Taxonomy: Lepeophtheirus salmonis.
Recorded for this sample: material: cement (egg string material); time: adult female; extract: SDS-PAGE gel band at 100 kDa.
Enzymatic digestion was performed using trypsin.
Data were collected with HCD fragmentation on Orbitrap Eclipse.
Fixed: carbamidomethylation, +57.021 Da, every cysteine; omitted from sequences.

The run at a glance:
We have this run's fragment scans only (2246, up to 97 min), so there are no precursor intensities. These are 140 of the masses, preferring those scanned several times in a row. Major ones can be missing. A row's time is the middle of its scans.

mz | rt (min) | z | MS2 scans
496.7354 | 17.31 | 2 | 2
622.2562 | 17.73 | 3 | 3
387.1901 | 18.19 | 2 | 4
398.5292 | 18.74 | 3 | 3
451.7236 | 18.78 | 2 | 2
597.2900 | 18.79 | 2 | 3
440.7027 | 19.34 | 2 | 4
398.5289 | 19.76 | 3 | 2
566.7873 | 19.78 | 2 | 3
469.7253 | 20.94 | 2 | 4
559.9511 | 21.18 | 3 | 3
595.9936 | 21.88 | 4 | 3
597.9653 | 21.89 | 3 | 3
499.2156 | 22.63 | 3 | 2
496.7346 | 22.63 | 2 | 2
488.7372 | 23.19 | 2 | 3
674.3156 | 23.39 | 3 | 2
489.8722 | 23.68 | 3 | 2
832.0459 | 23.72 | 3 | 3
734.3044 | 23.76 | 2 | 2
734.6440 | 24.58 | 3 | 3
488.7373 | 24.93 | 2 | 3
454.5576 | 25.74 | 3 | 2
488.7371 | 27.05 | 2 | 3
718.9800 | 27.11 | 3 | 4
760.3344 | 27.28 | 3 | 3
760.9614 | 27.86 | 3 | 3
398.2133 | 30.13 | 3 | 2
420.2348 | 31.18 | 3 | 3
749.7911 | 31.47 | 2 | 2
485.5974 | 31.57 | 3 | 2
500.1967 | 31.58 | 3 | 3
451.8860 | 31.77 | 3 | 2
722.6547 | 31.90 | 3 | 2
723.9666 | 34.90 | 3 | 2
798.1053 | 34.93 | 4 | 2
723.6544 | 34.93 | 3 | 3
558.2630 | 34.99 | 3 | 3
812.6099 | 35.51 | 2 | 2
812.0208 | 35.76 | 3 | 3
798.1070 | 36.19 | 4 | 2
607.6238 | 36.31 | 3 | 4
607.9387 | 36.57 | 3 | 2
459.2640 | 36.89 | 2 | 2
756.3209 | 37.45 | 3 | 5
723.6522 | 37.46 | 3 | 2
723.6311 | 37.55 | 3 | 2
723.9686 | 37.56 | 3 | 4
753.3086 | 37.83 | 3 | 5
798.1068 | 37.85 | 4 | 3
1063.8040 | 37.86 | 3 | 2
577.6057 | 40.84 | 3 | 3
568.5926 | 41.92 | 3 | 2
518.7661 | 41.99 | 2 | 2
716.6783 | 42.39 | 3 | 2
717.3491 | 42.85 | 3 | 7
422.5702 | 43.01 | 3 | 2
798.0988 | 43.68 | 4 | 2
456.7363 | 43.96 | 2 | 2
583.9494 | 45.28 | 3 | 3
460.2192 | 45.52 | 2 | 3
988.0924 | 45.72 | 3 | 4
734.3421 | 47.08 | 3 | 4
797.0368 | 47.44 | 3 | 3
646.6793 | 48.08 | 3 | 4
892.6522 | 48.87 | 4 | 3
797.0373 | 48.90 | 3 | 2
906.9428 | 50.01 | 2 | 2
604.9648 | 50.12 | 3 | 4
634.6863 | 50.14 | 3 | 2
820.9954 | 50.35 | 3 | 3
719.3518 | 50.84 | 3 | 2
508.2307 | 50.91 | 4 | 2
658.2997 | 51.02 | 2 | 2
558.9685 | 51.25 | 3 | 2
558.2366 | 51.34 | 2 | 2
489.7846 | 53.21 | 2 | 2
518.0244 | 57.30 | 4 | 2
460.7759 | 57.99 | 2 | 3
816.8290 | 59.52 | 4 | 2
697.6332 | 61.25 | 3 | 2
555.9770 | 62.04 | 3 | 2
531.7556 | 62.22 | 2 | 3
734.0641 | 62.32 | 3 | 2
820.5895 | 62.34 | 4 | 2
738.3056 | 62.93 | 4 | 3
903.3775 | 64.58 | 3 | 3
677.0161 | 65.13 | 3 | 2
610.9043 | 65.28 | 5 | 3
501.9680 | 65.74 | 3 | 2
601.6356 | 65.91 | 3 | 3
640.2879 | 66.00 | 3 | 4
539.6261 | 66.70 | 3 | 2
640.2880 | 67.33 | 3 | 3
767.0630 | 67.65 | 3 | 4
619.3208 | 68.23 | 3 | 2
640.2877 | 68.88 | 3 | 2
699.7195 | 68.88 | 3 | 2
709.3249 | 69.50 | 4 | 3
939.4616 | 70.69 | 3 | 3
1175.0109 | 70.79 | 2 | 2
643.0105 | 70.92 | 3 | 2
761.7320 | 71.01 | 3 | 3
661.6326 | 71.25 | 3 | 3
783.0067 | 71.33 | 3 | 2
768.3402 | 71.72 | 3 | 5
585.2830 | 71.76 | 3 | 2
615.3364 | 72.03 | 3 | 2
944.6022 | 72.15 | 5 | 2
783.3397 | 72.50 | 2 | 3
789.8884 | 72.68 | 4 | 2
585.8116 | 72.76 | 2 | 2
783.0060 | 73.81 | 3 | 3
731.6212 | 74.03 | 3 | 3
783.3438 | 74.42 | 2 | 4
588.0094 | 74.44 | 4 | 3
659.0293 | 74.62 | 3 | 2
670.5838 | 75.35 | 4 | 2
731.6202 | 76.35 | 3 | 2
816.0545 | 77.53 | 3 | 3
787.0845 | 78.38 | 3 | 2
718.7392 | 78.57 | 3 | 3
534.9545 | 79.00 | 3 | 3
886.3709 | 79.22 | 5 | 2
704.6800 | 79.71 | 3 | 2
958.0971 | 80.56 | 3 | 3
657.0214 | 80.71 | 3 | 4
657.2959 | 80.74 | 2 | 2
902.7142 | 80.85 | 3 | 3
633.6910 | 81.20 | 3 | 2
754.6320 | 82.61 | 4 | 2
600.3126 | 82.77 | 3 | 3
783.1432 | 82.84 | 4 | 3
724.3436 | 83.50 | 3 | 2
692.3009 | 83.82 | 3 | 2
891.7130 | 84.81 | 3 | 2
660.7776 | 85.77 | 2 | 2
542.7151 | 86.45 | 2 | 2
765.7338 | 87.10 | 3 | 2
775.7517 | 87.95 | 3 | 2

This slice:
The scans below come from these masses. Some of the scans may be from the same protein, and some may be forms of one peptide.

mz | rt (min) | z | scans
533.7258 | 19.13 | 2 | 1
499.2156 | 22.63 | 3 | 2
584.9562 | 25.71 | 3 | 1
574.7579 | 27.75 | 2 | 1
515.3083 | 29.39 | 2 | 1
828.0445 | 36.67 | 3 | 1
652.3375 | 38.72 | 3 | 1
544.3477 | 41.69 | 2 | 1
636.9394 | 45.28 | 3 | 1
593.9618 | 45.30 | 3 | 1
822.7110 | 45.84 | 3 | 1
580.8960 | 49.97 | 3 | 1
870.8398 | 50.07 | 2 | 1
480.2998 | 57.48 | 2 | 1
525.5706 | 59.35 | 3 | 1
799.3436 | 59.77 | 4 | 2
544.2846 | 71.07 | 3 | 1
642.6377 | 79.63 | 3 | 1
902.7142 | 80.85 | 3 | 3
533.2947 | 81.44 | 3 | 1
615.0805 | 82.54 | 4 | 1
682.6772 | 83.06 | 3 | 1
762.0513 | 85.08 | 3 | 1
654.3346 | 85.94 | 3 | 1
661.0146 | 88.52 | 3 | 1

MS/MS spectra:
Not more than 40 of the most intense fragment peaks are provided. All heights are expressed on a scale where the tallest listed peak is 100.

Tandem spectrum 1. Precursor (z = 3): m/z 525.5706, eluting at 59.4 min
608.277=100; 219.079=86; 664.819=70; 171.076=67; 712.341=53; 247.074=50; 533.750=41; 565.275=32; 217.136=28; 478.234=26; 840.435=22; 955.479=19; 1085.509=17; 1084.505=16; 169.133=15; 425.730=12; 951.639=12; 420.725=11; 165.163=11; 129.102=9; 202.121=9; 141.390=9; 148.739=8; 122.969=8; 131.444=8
Assigned peaks: 219.079: a2+, 247.074: b2+, 420.725: y6++, 478.234: y7++, 533.750: y8-H2O++, 565.275: y4+, 608.277: y9++, 664.819: y10++, 712.341: y5+, 840.435: y6+, 1084.505: y8+, 1085.509: y8+ iso1
What it could be:
1. DMIMEDKFENFR - 0.99
Protein: Putative LOC100868636 [Apis florea] (A0A0K2U232)

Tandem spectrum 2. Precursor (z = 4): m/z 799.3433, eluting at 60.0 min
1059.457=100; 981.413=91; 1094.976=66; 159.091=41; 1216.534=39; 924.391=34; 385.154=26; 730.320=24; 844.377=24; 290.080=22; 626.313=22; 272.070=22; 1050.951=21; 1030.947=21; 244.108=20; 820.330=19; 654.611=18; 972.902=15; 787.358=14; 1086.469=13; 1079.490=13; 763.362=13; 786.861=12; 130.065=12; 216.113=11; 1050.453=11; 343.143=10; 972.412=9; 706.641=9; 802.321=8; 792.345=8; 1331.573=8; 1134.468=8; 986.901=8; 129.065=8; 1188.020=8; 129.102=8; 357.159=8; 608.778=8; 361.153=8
Assigned peaks: 129.065: internal AG, 129.102: y1-H2O+, 159.091: immonium W, 216.113: internal GW-CO, 244.108: internal GW, 272.070: b2-H2O+, 290.080: b2+, 343.143: internal ICS-H2O, 361.153: internal ICS, 385.154: b3-H2O+, 608.778: y11++, 626.313: y6+, 654.611: y17+++, 706.641: y19+++, 730.320: y13++, 786.861: y14++, 787.358: y14++ iso1, 792.345: y21+++, 802.321: b7-H2O+, 820.330: b7+, 844.377: y15++, 924.391: y16++, 972.412: y17-H2O++, 972.902: y17-NH3++, 981.413: y17++, 1030.947: y18++, 1050.453: y19-H2O++, 1050.951: y19-NH3++, 1059.457: y19++, 1079.490: y10+, 1086.469: y20-NH3++, 1094.976: y20++, 1134.468: b10+, 1188.020: y21++, 1331.573: y12+
What it could be:
1. ECICSLGWAGVNCDLQDHGCVHGTFSSK - 0.99
Protein: Female cement gland secreted 3 (A0A649ZU48)

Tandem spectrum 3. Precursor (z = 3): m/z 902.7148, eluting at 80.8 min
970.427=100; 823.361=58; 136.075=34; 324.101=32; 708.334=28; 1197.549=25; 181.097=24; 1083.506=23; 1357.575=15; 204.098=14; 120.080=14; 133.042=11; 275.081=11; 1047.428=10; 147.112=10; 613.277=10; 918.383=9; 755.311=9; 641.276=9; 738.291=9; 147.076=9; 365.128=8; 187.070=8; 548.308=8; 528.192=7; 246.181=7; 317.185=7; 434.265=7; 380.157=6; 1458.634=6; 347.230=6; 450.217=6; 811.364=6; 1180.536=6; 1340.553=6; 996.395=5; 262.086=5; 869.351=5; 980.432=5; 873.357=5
Assigned peaks: 120.080: immonium F, 133.042: immonium C(cam), 136.075: immonium Y, 147.112: y1+, 246.181: y2+, 262.086: internal TC, 275.081: internal CN, 324.101: b2+, 347.230: y3+, 365.128: internal CFG, 434.265: y4+, 528.192: b4+, 548.308: y5+, 613.277: a5+, 641.276: b5+, 708.334: y6+, 738.291: b6-NH3+, 755.311: b6+, 823.361: y7+, 918.383: b7+, 970.427: y8+, 1047.428: b8+, 1083.506: y9+, 1180.536: y10-NH3+, 1197.549: y10+, 1340.553: y11-NH3+, 1357.575: y11+, 1458.634: y12+
What it could be:
1. YCFGLNYESNTCNLFDCNSTVK - 0.99
Protein: Female cement gland secreted 3 (A0A649ZU48)

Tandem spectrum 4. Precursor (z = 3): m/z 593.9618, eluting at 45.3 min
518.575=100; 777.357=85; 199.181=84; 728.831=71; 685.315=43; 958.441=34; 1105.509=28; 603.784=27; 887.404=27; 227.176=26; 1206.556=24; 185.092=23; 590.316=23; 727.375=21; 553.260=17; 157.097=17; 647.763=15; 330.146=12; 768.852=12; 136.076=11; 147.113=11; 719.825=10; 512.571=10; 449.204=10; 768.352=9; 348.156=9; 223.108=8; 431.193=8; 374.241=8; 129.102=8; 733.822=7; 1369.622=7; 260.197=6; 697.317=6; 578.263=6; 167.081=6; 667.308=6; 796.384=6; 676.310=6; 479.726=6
Assigned peaks: 129.102: y1-H2O+, 136.076: immonium Y, 147.113: y1+, 157.097: internal PS-CO, 167.081: internal PS-H2O, 185.092: internal PS, 199.181: a2+, 227.176: b2+, 260.197: y2+, 330.146: internal PSY-H2O, 348.156: internal PSY, 374.241: y3+, 449.204: internal PSYT, 479.726: y8++, 518.575: y13+++, 553.260: y9++, 590.316: y5+, 603.784: y10++, 667.308: internal PSYTFA, 676.310: y11-H2O++, 685.315: y11++, 719.825: y12-H2O++, 727.375: y6+, 728.831: y12++, 768.352: y13-H2O++, 768.852: y13-H2O++ iso1, 777.357: y13++, 887.404: y7+, 958.441: y8+, 1105.509: y9+, 1206.556: y10+, 1369.622: y11+
What it could be:
1. LLPSYTFACHSENLK - 0.99
Protein: Female cement gland secreted 3 (A0A649ZU48)

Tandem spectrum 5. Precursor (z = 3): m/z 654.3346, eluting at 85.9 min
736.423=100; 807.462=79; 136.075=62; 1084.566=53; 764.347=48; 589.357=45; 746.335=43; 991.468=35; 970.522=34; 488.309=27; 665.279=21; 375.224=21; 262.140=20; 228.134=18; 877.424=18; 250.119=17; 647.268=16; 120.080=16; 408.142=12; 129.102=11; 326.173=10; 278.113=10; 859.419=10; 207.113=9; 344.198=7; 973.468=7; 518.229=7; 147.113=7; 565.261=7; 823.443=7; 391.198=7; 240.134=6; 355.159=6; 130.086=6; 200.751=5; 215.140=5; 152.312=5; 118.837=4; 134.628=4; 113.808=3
Assigned peaks: 120.080: immonium F, 129.102: y1-H2O+, 130.086: y1-NH3+, 136.075: immonium Y, 147.113: y1+, 215.140: internal TL, 228.134: internal IN, 240.134: b2-H2O+, 250.119: internal NY-CO, 262.140: y2+, 278.113: internal NY, 355.159: b3-H2O+, 375.224: y3+, 391.198: internal INY, 408.142: internal DYE, 488.309: y4+, 518.229: b4-H2O+, 589.357: y5+, 647.268: b5-H2O+, 665.279: b5+, 736.423: y6+, 746.335: b6-H2O+, 764.347: b6+, 807.462: y7+, 859.419: b7-H2O+, 877.424: b7+, 970.522: y8+, 973.468: b8-H2O+, 991.468: b8+, 1084.566: y9+
What it could be:
1. EKDYEVINYAFTLLDK - 0.99
Protein: Putative LOC100868636 [Apis florea] (A0A0K2U232)

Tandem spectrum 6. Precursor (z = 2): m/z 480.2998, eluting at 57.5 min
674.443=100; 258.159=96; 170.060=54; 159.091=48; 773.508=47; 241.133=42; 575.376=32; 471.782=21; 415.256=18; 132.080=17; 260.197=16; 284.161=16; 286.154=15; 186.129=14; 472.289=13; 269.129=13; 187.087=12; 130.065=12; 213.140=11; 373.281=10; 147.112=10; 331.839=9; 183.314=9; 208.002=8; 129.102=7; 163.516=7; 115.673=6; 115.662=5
Assigned peaks: 129.102: y1-H2O+, 147.112: y1+, 159.091: immonium W, 258.159: a2+, 260.197: y2+, 286.154: b2+, 373.281: y3+, 415.256: internal VTTI, 471.782: p-NH3++, 575.376: y5+, 674.443: y6+, 773.508: y7+
What it could be:
1. WVVTTIIK - 0.99
Protein: Putative LOC100868636 [Apis florea] (A0A0K2U232)

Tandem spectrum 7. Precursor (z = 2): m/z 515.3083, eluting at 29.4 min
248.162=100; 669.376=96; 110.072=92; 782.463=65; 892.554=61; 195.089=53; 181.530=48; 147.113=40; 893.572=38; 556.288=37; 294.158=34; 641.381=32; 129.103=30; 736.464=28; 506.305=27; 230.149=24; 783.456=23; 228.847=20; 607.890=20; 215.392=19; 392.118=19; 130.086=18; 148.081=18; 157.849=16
Assigned peaks: 110.072: immonium H, 129.103: y1-H2O+, 130.086: y1-NH3+, 147.113: y1+, 195.089: b2+, 230.149: y2-H2O+, 248.162: y2+, 294.158: b3+, 506.305: p-H2O++, 556.288: b5+, 641.381: a6+, 669.376: b6+, 736.464: y6+, 782.463: b7+, 892.554: y8+
What it could be:
1. HGVVYLITK - 0.99
Protein: Clathrin heavy chain (A0A0K2UB11)

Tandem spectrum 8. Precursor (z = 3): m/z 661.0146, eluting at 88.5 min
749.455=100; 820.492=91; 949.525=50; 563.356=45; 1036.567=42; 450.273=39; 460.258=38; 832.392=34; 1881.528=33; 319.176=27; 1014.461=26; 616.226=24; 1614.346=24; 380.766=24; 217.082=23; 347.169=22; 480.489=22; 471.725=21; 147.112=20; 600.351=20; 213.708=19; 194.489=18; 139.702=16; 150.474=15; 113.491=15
Assigned peaks: 147.112: y1+, 217.082: internal SE, 319.176: a4+, 347.169: b4+, 450.273: y4+, 460.258: b5+, 563.356: y5+, 749.455: y7+, 820.492: y8+, 832.392: b8+, 949.525: y9+, 1036.567: y10+
What it could be:
1. AGAFIQEDISEASVIFGVK - 0.99
Protein: AASS (LSAA_8233, A0A7R8CT77)

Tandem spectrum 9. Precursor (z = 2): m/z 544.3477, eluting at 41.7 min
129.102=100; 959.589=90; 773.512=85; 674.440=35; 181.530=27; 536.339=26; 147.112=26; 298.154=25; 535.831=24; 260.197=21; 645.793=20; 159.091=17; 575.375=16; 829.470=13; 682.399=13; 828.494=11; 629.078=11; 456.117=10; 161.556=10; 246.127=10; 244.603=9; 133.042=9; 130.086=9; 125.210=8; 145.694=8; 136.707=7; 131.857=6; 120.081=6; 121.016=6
Relative to scan 6, this peptide measures about 128.10 Da heavier. The peaks in common include scan 6's y1+, y2+, y5+, y6+ and y7+.
Assigned peaks: 129.102: y1-H2O+, 130.086: y1-NH3+, 147.112: y1+, 159.091: immonium W, 260.197: y2+, 298.154: b2-NH3+, 535.831: p-NH3++, 575.375: y5+, 674.440: y6+, 773.512: y7+, 828.494: b7+, 959.589: y8+
What it could be:
1. KWVVTTIIK - 0.99
Protein: Putative LOC100868636 [Apis florea] (A0A0K2U232)

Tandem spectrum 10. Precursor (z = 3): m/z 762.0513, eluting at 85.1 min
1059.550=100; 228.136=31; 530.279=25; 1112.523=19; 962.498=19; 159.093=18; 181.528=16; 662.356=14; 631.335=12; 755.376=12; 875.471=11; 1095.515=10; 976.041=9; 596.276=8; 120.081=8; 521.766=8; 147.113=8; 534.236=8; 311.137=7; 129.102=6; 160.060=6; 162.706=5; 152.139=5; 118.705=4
Assigned peaks: 129.102: y1-H2O+, 147.113: y1+, 159.093: immonium W, 228.136: b2+, 521.766: y9-NH3++, 530.279: y9++, 662.356: y5+, 755.376: b7+, 875.471: y7+, 962.498: y8+, 1059.550: y9+, 1112.523: b10+
What it could be:
1. VQIQNGDWGNLPSNVSEWIK - 0.90
Protein: Phosphoenolpyruvate carboxykinase [GTP] (LSAA_505, A0A7R8CBM3)

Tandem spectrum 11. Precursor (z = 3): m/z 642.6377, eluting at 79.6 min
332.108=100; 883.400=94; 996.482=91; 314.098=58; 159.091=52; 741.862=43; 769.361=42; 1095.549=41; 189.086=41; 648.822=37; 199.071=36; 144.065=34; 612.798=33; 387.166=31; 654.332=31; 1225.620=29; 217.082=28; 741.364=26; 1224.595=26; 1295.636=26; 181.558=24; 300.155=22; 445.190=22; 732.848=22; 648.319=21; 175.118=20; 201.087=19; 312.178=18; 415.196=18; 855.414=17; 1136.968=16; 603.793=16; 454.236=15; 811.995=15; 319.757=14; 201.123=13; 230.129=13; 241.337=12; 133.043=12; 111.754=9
Assigned peaks: 159.091: immonium W, 175.118: y1+, 189.086: a2+, 199.071: b2-H2O+, 201.087: internal AE, 217.082: b2+, 300.155: internal AEV, 312.178: y2+, 314.098: b3-H2O+, 332.108: b3+, 387.166: internal WAE, 415.196: internal DLW, 445.190: b4+, 603.793: y10-H2O++, 612.798: y10++, 648.319: y11++, 654.332: y5+, 732.848: y12-NH3++, 741.364: y12++, 741.862: y12++ iso1, 769.361: y6+, 855.414: y14++, 883.400: y7+, 996.482: y8+, 1095.549: y9+, 1224.595: y10+, 1295.636: y11+
What it could be:
1. DTDLWAEVLNDENVHR - 0.99
Protein: Clathrin heavy chain (A0A0K2UB11)

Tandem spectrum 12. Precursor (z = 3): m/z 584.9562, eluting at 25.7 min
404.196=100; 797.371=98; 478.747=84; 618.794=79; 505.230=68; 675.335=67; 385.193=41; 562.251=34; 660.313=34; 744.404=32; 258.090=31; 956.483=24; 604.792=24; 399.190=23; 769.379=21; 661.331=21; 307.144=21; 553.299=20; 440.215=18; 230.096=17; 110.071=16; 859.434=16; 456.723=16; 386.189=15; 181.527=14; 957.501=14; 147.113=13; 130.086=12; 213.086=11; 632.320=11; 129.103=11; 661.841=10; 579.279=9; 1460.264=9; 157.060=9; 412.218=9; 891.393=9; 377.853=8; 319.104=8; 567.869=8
Assigned peaks: 110.071: immonium H, 129.103: y1-H2O+, 130.086: y1-NH3+, 147.113: y1+, 213.086: internal PD, 230.096: internal PC-CO, 258.090: internal PC, 307.144: y2+, 399.190: b6++, 404.196: y3+, 440.215: internal PDGGI, 478.747: y9++, 505.230: b8++, 553.299: internal PDGGII, 562.251: b10++, 579.279: p-NH3+++, 618.794: b11++, 632.320: a5+, 660.313: b5+, 675.335: b12++, 744.404: y7+, 769.379: a6+, 797.371: b6+, 859.434: y8+, 956.483: y9+
What it could be:
1. TRECLHPDGGIIPCK - 0.99
Protein: Female cement gland secreted 3 (A0A649ZU48)

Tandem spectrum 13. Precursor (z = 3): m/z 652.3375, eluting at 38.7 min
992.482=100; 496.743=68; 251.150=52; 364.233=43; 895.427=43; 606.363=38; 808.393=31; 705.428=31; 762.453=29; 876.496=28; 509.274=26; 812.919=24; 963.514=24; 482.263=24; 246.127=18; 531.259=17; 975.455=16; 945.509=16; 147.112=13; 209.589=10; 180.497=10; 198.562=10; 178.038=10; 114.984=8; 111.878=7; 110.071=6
Assigned peaks: 110.071: immonium H, 147.112: y1+, 251.150: b2+, 364.233: b3+, 482.263: b9++, 496.743: y9++, 509.274: y4+, 531.259: y10-H2O++, 606.363: b5+, 705.428: b6+, 762.453: b7+, 808.393: y7+, 876.496: b8+, 895.427: y8+, 945.509: b9-H2O+, 963.514: b9+, 975.455: y9-NH3+, 992.482: y9+
What it could be:
1. LHIIEVGNSPSGNQSFQK - 0.99
Protein: Clathrin heavy chain (A0A0K2UB11)

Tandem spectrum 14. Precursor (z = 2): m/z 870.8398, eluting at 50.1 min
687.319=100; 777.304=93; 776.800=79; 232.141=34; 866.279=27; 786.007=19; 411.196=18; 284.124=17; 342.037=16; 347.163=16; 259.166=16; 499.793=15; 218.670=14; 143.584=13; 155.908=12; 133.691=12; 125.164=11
Assigned peaks: 232.141: y2+, 284.124: internal PGE, 347.163: y3+, 687.319: y6+, 776.800: y13++, 777.304: y13++ iso1
What it could be:
1. STPGECFCDPGWDGR - 0.90
Protein: Female cement gland secreted 3 (A0A649ZU48)

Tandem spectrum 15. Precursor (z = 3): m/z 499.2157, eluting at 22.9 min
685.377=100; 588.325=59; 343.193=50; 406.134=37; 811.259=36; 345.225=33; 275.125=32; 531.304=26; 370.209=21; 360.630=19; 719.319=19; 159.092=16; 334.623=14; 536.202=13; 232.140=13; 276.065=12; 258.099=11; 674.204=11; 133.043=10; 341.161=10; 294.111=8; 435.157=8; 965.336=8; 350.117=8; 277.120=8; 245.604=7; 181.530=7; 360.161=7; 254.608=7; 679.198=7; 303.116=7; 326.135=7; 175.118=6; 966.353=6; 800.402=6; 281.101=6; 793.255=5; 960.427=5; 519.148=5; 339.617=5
Assigned peaks: 133.043: immonium C(cam), 159.092: immonium W, 175.118: y1+, 232.140: y2+, 275.125: b2+, 276.065: internal CD, 339.617: b5-H2O++, 341.161: internal PGW, 343.193: y6++, 345.225: y3+, 406.134: b6++, 435.157: b3+, 531.304: y4+, 536.202: b4+, 588.325: y5+, 685.377: y6+, 793.255: b6-H2O+, 800.402: y7+, 811.259: b6+, 960.427: y8+, 965.336: b8+
What it could be:
1. HHCTCDPGWLGR - 0.99
Protein: Female cement gland secreted 3 (A0A649ZU48)

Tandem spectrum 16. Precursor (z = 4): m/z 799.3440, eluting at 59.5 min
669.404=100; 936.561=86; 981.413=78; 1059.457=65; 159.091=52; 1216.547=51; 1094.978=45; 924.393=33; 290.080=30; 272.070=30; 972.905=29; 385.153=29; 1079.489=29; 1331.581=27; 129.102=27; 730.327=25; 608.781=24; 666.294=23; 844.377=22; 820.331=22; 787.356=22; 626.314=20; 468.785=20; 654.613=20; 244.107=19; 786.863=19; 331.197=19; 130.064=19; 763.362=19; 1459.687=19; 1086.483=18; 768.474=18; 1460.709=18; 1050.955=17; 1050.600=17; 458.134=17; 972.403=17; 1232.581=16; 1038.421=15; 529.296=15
Same precursor as scan 2. The peaks in common include that scan's y13++, y14++, y15++, y16++, y17++, y17+++, y19++ and y20++.
Assigned peaks: 129.102: y1-H2O+, 159.091: immonium W, 244.107: internal GW, 272.070: b2-H2O+, 290.080: b2+, 385.153: b3-H2O+, 608.781: y11++, 626.314: y6+, 654.613: y17+++, 666.294: y12++, 730.327: y13++, 786.863: y14++, 820.331: b7+, 844.377: y15++, 924.393: y16++, 972.403: y17-H2O++, 972.905: y17-NH3++, 981.413: y17++, 1050.955: y19-NH3++, 1059.457: y19++, 1079.489: y10+, 1094.978: y20++, 1216.547: y11+, 1331.581: y12+
What it could be:
1. ECICSLGWAGVNCDLQDHGCVHGTFSSK - 0.99
Protein: Female cement gland secreted 3 (A0A649ZU48)

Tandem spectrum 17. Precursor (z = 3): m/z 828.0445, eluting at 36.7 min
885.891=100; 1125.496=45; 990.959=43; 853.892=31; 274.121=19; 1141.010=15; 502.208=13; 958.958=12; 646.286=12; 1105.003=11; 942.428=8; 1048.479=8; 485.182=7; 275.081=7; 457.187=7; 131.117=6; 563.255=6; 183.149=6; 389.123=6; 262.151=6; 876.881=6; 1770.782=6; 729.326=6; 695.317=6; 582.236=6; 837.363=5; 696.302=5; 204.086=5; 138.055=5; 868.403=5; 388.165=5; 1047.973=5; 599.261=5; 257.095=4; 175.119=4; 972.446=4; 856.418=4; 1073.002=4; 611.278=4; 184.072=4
Assigned peaks: 175.119: y1+, 262.151: y2+, 274.121: b2+, 275.081: internal CN, 388.165: b3+, 389.123: internal CNN, 485.182: b4-NH3+, 502.208: b4+, 563.255: y10++, 582.236: b5-NH3+, 599.261: b5+, 611.278: y5+, 646.286: internal PSEM(+15.99)GK, 695.317: b6-NH3+, 729.326: y13++, 837.363: y15++, 853.892: y16-CH4SO++, 876.881: y16-H2O++, 885.891: y16++, 942.428: y17++, 958.958: y18-CH4SO++, 990.959: y18++, 1047.973: y19++, 1048.479: y19++ iso1, 1073.002: y20-CH4SO++, 1105.003: y20++, 1125.496: y10+, 1770.782: y16+
What it could be:
1. LCNNPIPSEM(+15.99)GKPCSGLGYESR - 0.99
Protein: Female cement gland secreted 3 (A0A649ZU48)

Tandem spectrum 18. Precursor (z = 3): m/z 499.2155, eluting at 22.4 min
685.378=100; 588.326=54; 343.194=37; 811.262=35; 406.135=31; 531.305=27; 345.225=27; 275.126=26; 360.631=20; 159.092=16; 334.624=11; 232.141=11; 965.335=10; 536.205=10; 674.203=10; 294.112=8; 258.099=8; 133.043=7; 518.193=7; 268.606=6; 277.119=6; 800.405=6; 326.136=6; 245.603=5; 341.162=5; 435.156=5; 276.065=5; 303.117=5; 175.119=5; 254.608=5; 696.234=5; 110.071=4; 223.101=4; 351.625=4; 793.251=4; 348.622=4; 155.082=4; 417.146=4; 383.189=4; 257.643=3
Same precursor as scan 15. Recurring here: that scan's y1+, y2+, y3+, y4+, y5+, y6+, y6++ and y7+.
Assigned peaks: 110.071: immonium H, 133.043: immonium C(cam), 155.082: internal PG, 159.092: immonium W, 175.119: y1+, 232.141: y2+, 257.643: y4-NH3++, 268.606: b4++, 275.126: b2+, 276.065: internal CD, 341.162: internal PGW, 343.194: y6++, 345.225: y3+, 348.622: b5++, 406.135: b6++, 417.146: b3-H2O+, 435.156: b3+, 518.193: b4-H2O+, 531.305: y4+, 536.205: b4+, 588.326: y5+, 685.378: y6+, 696.234: b5+, 793.251: b6-H2O+, 800.405: y7+, 811.262: b6+, 965.335: b8+
What it could be:
1. HHCTCDPGWLGR - 0.99
Protein: Female cement gland secreted 3 (A0A649ZU48)

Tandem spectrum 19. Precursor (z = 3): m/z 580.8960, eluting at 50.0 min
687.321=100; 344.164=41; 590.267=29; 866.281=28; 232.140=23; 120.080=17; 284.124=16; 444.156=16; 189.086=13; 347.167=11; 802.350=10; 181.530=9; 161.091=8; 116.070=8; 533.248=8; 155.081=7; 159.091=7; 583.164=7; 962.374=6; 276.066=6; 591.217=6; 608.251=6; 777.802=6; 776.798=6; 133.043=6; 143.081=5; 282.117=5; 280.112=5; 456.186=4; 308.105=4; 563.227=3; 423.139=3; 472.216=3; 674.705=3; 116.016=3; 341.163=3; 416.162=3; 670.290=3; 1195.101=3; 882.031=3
The same neutral mass as scan 14, at another charge and at about the same time. Recurring here: scan 14's y2+, y3+, y6+ and y13++.
Assigned peaks: 120.080: immonium F, 133.043: immonium C(cam), 155.081: internal PG, 159.091: immonium W, 161.091: a2+, 189.086: b2+, 232.140: y2+, 276.066: internal CD, 280.112: internal CF-CO, 284.124: internal PGE, 308.105: internal CF, 344.164: y6++, 347.167: y3+, 444.156: internal PGEC, 456.186: internal DPGW, 533.248: y4+, 583.164: internal CFCD, 590.267: y5+, 670.290: y6-NH3+, 687.321: y6+, 776.798: y13++, 802.350: y7+, 962.374: y8+
What it could be:
1. STPGECFCDPGWDGR - 0.99
Protein: Female cement gland secreted 3 (A0A649ZU48)

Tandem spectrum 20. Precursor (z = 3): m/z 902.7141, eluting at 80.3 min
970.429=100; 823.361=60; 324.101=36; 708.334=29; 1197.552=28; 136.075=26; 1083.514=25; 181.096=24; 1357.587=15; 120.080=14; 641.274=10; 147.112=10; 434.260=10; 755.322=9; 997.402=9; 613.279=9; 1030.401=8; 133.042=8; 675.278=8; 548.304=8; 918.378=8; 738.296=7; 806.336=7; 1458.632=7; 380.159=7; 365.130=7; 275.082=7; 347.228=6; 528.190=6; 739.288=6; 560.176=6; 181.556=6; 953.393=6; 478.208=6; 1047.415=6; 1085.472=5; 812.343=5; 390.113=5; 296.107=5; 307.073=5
Same precursor as scan 3. The peaks in common include that scan's y5+, y6+, y7+, y8+, y9+, y10+, y11+ and y12+.
Assigned peaks: 120.080: immonium F, 133.042: immonium C(cam), 136.075: immonium Y, 147.112: y1+, 275.082: internal CN, 296.107: a2+, 324.101: b2+, 347.228: y3+, 365.130: internal CFG, 434.260: y4+, 478.208: internal CFGL, 528.190: b4+, 548.304: y5+, 613.279: a5+, 641.274: b5+, 708.334: y6+, 738.296: b6-NH3+, 755.322: b6+, 806.336: y7-NH3+, 823.361: y7+, 918.378: b7+, 970.429: y8+, 1030.401: b8-NH3+, 1047.415: b8+, 1083.514: y9+, 1197.552: y10+, 1357.587: y11+, 1458.632: y12+
What it could be:
1. YCFGLNYESNTCNLFDCNSTVK - 0.99
Protein: Female cement gland secreted 3 (A0A649ZU48)

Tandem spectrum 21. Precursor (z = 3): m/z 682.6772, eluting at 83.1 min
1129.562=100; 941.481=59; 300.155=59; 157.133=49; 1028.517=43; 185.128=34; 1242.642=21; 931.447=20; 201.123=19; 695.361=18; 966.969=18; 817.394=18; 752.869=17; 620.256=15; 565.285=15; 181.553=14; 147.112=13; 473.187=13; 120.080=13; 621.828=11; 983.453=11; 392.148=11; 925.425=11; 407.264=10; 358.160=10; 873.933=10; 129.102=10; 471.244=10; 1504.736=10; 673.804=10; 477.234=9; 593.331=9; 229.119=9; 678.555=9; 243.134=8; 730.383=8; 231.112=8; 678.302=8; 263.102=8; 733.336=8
Assigned peaks: 120.080: immonium F, 129.102: y1-H2O+, 147.112: y1+, 157.133: a2+, 185.128: b2+, 201.123: internal DL-CO, 229.119: internal DL, 243.134: internal LE, 263.102: internal DF, 300.155: b3+, 358.160: internal DLE, 407.264: y3+, 471.244: y8++, 473.187: internal DLED, 477.234: internal DFIT, 565.285: y10++, 593.331: y5+, 621.828: y11++, 695.361: y12++, 730.383: y6+, 752.869: y13++, 817.394: y14++, 873.933: y15++, 931.447: y16++, 941.481: y8+, 966.969: y17++, 1028.517: y9+, 1129.562: y10+, 1242.642: y11+, 1504.736: y13+
What it could be:
1. LADLEDFITSPNHADFLK - 0.99
Protein: Clathrin heavy chain (A0A0K2UB11)

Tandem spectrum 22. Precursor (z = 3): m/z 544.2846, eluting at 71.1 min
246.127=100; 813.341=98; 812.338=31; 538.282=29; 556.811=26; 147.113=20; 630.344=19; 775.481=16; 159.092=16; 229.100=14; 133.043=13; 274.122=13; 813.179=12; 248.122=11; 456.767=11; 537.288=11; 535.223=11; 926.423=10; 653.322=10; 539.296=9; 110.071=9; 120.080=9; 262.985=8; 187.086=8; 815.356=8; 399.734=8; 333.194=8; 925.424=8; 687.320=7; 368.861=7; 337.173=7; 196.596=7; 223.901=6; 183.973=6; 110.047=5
Assigned peaks: 110.071: immonium H, 120.080: immonium F, 147.113: y1+, 159.092: immonium W, 456.767: y8++, 538.282: p-H2O+++, 556.811: y10++, 630.344: y11++, 775.481: y7+
What it could be:
1. QGWFAEHMLITGIK - 0.80
Protein: Phosphoenolpyruvate carboxykinase [GTP] (LSAA_505, A0A7R8CBM3), if the peptide is right

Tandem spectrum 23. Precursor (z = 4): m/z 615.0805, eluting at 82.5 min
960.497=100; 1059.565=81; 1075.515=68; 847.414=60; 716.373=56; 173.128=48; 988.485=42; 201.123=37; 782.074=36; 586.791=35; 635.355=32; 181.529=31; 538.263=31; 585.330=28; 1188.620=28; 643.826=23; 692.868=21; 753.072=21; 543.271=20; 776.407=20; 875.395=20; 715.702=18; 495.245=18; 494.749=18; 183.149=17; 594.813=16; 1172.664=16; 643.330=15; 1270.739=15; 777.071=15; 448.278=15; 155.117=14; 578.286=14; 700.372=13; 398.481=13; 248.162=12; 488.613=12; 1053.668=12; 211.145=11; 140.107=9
Assigned peaks: 173.128: a2+, 183.149: internal PL-CO, 201.123: b2+, 211.145: internal PL, 248.162: y2+, 448.278: y4+, 585.330: y5+, 635.355: y11++, 643.330: b11++, 643.826: b11++ iso1, 716.373: y6+, 753.072: y19+++, 782.074: y20+++, 847.414: y7+, 960.497: y8+, 1059.565: y9+, 1172.664: y10+
What it could be:
1. LSIQRPSYENPLVLMMHSLTK - 0.99
Protein: Putative LOC100868636 [Apis florea] (A0A0K2U232)

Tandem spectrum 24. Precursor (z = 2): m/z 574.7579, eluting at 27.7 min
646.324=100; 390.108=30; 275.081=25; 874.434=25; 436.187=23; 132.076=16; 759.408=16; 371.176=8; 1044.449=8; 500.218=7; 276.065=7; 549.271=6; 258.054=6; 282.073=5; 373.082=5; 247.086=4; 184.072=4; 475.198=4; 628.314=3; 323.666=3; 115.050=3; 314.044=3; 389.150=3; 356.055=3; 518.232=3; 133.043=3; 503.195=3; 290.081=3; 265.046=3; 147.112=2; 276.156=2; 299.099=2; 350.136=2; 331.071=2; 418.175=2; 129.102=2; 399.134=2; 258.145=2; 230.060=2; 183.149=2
Assigned peaks: 129.102: y1-H2O+, 133.043: immonium C(cam), 147.112: y1+, 247.086: a2+, 258.054: b2-NH3+, 258.145: y2-H2O+, 275.081: b2+, 276.065: internal CD, 276.156: y2+, 290.081: internal CE, 323.666: y5++, 371.176: internal PIC, 373.082: b3-NH3+, 389.150: internal CDI, 390.108: b3+, 418.175: y3-H2O+, 436.187: y3+, 475.198: a4+, 500.218: internal PICE, 503.195: b4+, 549.271: y4+, 628.314: y5-H2O+, 646.324: y5+, 759.408: y6+, 874.434: y7+
What it could be:
1. NCDIPICEK - 0.99
Protein: Female cement gland secreted 3 (A0A649ZU48)

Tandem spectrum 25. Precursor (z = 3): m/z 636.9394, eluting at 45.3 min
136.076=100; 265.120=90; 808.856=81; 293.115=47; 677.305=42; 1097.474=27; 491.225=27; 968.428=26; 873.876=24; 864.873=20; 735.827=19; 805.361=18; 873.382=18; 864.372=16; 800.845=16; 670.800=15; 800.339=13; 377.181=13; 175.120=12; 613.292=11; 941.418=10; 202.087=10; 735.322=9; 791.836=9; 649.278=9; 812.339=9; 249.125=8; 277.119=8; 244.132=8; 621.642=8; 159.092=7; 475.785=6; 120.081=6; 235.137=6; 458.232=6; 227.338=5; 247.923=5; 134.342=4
Assigned peaks: 120.081: immonium F, 136.076: immonium Y, 159.092: immonium W, 175.120: y1+, 244.132: internal DK, 249.125: internal EF-CO, 265.120: a2+, 277.119: internal EF, 293.115: b2+, 377.181: y3+, 491.225: y4+, 613.292: y9++, 670.800: y10++, 677.305: y5+, 735.322: y11++, 800.339: y12-NH3++, 800.845: y12-NH3++ iso1, 805.361: y6+, 808.856: y12++, 864.372: y13-H2O++, 864.873: y13-NH3++, 873.382: y13++, 873.876: y13++ iso1, 968.428: y7+, 1097.474: y8+
What it could be:
1. YEFEDKEYQWNSDR - 0.99
Protein: Putative LOC100868636 [Apis florea] (A0A0K2U232)

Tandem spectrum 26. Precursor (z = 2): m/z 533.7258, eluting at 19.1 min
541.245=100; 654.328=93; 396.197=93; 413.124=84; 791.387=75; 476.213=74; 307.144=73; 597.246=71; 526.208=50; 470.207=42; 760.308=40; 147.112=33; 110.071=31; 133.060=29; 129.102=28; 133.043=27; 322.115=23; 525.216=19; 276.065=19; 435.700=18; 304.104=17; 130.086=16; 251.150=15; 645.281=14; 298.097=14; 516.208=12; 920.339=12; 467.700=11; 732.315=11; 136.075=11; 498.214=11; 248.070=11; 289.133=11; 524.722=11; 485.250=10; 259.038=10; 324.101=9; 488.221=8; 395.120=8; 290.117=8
Assigned peaks: 110.071: immonium H, 129.102: y1-H2O+, 130.086: y1-NH3+, 133.043: immonium C(cam), 136.075: immonium Y, 147.112: y1+, 248.070: a2+, 251.150: internal HL, 276.065: b2+, 289.133: y2-H2O+, 290.117: y2-NH3+, 298.097: internal CH, 307.144: y2+, 324.101: internal YC, 396.197: y6++, 413.124: b3+, 467.700: y7-NH3++, 470.207: y3+, 476.213: y7++, 485.250: internal HLAY, 498.214: a4+, 524.722: p-H2O++, 525.216: p-NH3++, 526.208: b4+, 541.245: y4+, 597.246: b5+, 654.328: y5+, 732.315: a6+, 760.308: b6+, 791.387: y6+, 920.339: b7+
What it could be:
1. DCHLAYCK - 0.99
Protein: Female cement gland secreted 3 (A0A649ZU48)

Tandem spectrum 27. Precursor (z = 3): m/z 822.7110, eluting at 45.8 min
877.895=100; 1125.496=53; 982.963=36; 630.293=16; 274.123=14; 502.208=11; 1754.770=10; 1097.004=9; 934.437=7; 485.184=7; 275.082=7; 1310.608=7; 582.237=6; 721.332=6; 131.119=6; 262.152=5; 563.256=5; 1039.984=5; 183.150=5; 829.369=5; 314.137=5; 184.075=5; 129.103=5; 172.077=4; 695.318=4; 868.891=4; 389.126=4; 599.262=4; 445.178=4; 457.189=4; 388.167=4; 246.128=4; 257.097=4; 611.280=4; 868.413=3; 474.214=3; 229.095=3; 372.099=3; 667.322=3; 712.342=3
Against scan 17, the neutral mass is about 16.00 Da lighter. Recurring here: scan 17's b2+, b3+, b4+, b5+, y2+, y5+, y10+ and y10++. Shifted by that mass, divided by the ion's charge: that scan's y13++ to 721.332, y15++ to 829.369, y16+ to 1754.770, y16++ to 877.895, y17++ to 934.437.
Assigned peaks: 229.095: internal NN, 246.128: a2+, 262.152: y2+, 274.123: b2+, 275.082: internal CN, 314.137: internal PSE, 388.167: b3+, 389.126: internal CNN, 445.178: internal PSEM, 474.214: a4+, 485.184: b4-NH3+, 502.208: b4+, 563.256: y10++, 582.237: b5-NH3+, 599.262: b5+, 611.280: y5+, 630.293: internal PSEMGK, 695.318: b6-NH3+, 712.342: b6+, 721.332: y13++, 829.369: y15++, 868.413: y8+, 868.891: y16-H2O++, 877.895: y16++, 934.437: y17++, 982.963: y18++, 1039.984: y19++, 1097.004: y20++, 1125.496: y10+, 1310.608: y12+, 1754.770: y16+
What it could be:
1. LCNNPIPSEMGKPCSGLGYESR - 0.99
Protein: Female cement gland secreted 3 (A0A649ZU48)

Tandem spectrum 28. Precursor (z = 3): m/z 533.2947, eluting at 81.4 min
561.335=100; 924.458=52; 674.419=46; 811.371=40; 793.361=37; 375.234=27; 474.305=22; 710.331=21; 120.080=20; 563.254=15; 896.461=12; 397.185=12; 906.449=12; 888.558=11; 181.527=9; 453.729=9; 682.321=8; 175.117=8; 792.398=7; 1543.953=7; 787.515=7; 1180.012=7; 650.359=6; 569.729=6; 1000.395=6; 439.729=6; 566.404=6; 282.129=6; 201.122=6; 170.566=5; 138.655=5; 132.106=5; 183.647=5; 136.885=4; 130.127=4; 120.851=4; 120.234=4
Assigned peaks: 120.080: immonium F, 175.117: y1+, 201.122: internal LS, 282.129: b4++, 375.234: y3+, 397.185: b6-H2O++, 453.729: b7-H2O++, 474.305: y4+, 561.335: y5+, 563.254: b4+, 674.419: y6+, 710.331: b5+, 787.515: y7+, 793.361: b6-H2O+, 811.371: b6+, 888.558: y8+, 896.461: a7+, 906.449: b7-H2O+, 924.458: b7+
What it could be:
1. RQDYFTLLSVISR - 0.99
Protein: Aminopeptidase (A0A0K2TYT5)

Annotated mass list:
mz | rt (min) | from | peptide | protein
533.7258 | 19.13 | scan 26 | DCHLAYCK | Female cement gland secreted 3 (A0A649ZU48)
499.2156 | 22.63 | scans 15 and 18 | HHCTCDPGWLGR | Female cement gland secreted 3 (A0A649ZU48)
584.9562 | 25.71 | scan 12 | TRECLHPDGGIIPCK | Female cement gland secreted 3 (A0A649ZU48)
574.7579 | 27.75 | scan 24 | NCDIPICEK | Female cement gland secreted 3 (A0A649ZU48)
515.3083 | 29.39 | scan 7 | HGVVYLITK | Clathrin heavy chain (A0A0K2UB11)
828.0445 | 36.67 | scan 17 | LCNNPIPSEM(+15.99)GKPCSGLGYESR | Female cement gland secreted 3 (A0A649ZU48)
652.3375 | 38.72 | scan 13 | LHIIEVGNSPSGNQSFQK | Clathrin heavy chain (A0A0K2UB11)
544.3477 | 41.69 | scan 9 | KWVVTTIIK | Putative LOC100868636 [Apis florea] (A0A0K2U232)
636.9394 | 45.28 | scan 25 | YEFEDKEYQWNSDR | Putative LOC100868636 [Apis florea] (A0A0K2U232)
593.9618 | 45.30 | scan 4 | LLPSYTFACHSENLK | Female cement gland secreted 3 (A0A649ZU48)
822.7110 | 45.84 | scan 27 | LCNNPIPSEMGKPCSGLGYESR | Female cement gland secreted 3 (A0A649ZU48)
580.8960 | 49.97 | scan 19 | STPGECFCDPGWDGR | Female cement gland secreted 3 (A0A649ZU48)
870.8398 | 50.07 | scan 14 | STPGECFCDPGWDGR | Female cement gland secreted 3 (A0A649ZU48)
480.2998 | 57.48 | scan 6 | WVVTTIIK | Putative LOC100868636 [Apis florea] (A0A0K2U232)
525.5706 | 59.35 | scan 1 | DMIMEDKFENFR | Putative LOC100868636 [Apis florea] (A0A0K2U232)
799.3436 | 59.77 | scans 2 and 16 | ECICSLGWAGVNCDLQDHGCVHGTFSSK | Female cement gland secreted 3 (A0A649ZU48)
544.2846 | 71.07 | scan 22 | QGWFAEHMLITGIK (uncertain) | Phosphoenolpyruvate carboxykinase [GTP] (A0A7R8CBM3), if the peptide is right
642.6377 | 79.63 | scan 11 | DTDLWAEVLNDENVHR | Clathrin heavy chain (A0A0K2UB11)
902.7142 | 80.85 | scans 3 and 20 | YCFGLNYESNTCNLFDCNSTVK | Female cement gland secreted 3 (A0A649ZU48)
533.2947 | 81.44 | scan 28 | RQDYFTLLSVISR | Aminopeptidase (A0A0K2TYT5)
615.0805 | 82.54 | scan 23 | LSIQRPSYENPLVLMMHSLTK | Putative LOC100868636 [Apis florea] (A0A0K2U232)
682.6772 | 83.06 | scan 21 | LADLEDFITSPNHADFLK | Clathrin heavy chain (A0A0K2UB11)
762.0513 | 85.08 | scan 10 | VQIQNGDWGNLPSNVSEWIK | Phosphoenolpyruvate carboxykinase [GTP] (A0A7R8CBM3)
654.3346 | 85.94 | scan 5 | EKDYEVINYAFTLLDK | Putative LOC100868636 [Apis florea] (A0A0K2U232)
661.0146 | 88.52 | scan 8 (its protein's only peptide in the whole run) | AGAFIQEDISEASVIFGVK | AASS (A0A7R8CT77) (rests on one peptide)

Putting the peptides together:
- Scans 1, 5, 6, 9, 23 and 25: 6 peptides of Putative LOC100868636 [Apis florea] (A0A0K2U232). These scans cover residues 284-297, 407-418, 606-621, 909-929 and 1076-1084 of its 1510 residues.
- Scans 2, 3, 4, 12, 14, 15, 16, 17, 18, 19, 20, 24, 26 and 27: 9 peptides of Female cement gland secreted 3 (A0A649ZU48). These scans cover residues 25-39, 117-156, 174-197, 299-306, 403-424, 509-530 and 565-579 of its 820 residues.
- Scans 7, 11, 13 and 21: 4 peptides of Clathrin heavy chain (A0A0K2UB11). These scans cover residues 234-251, 276-284, 958-973 and 1189-1206 of its 1687 residues.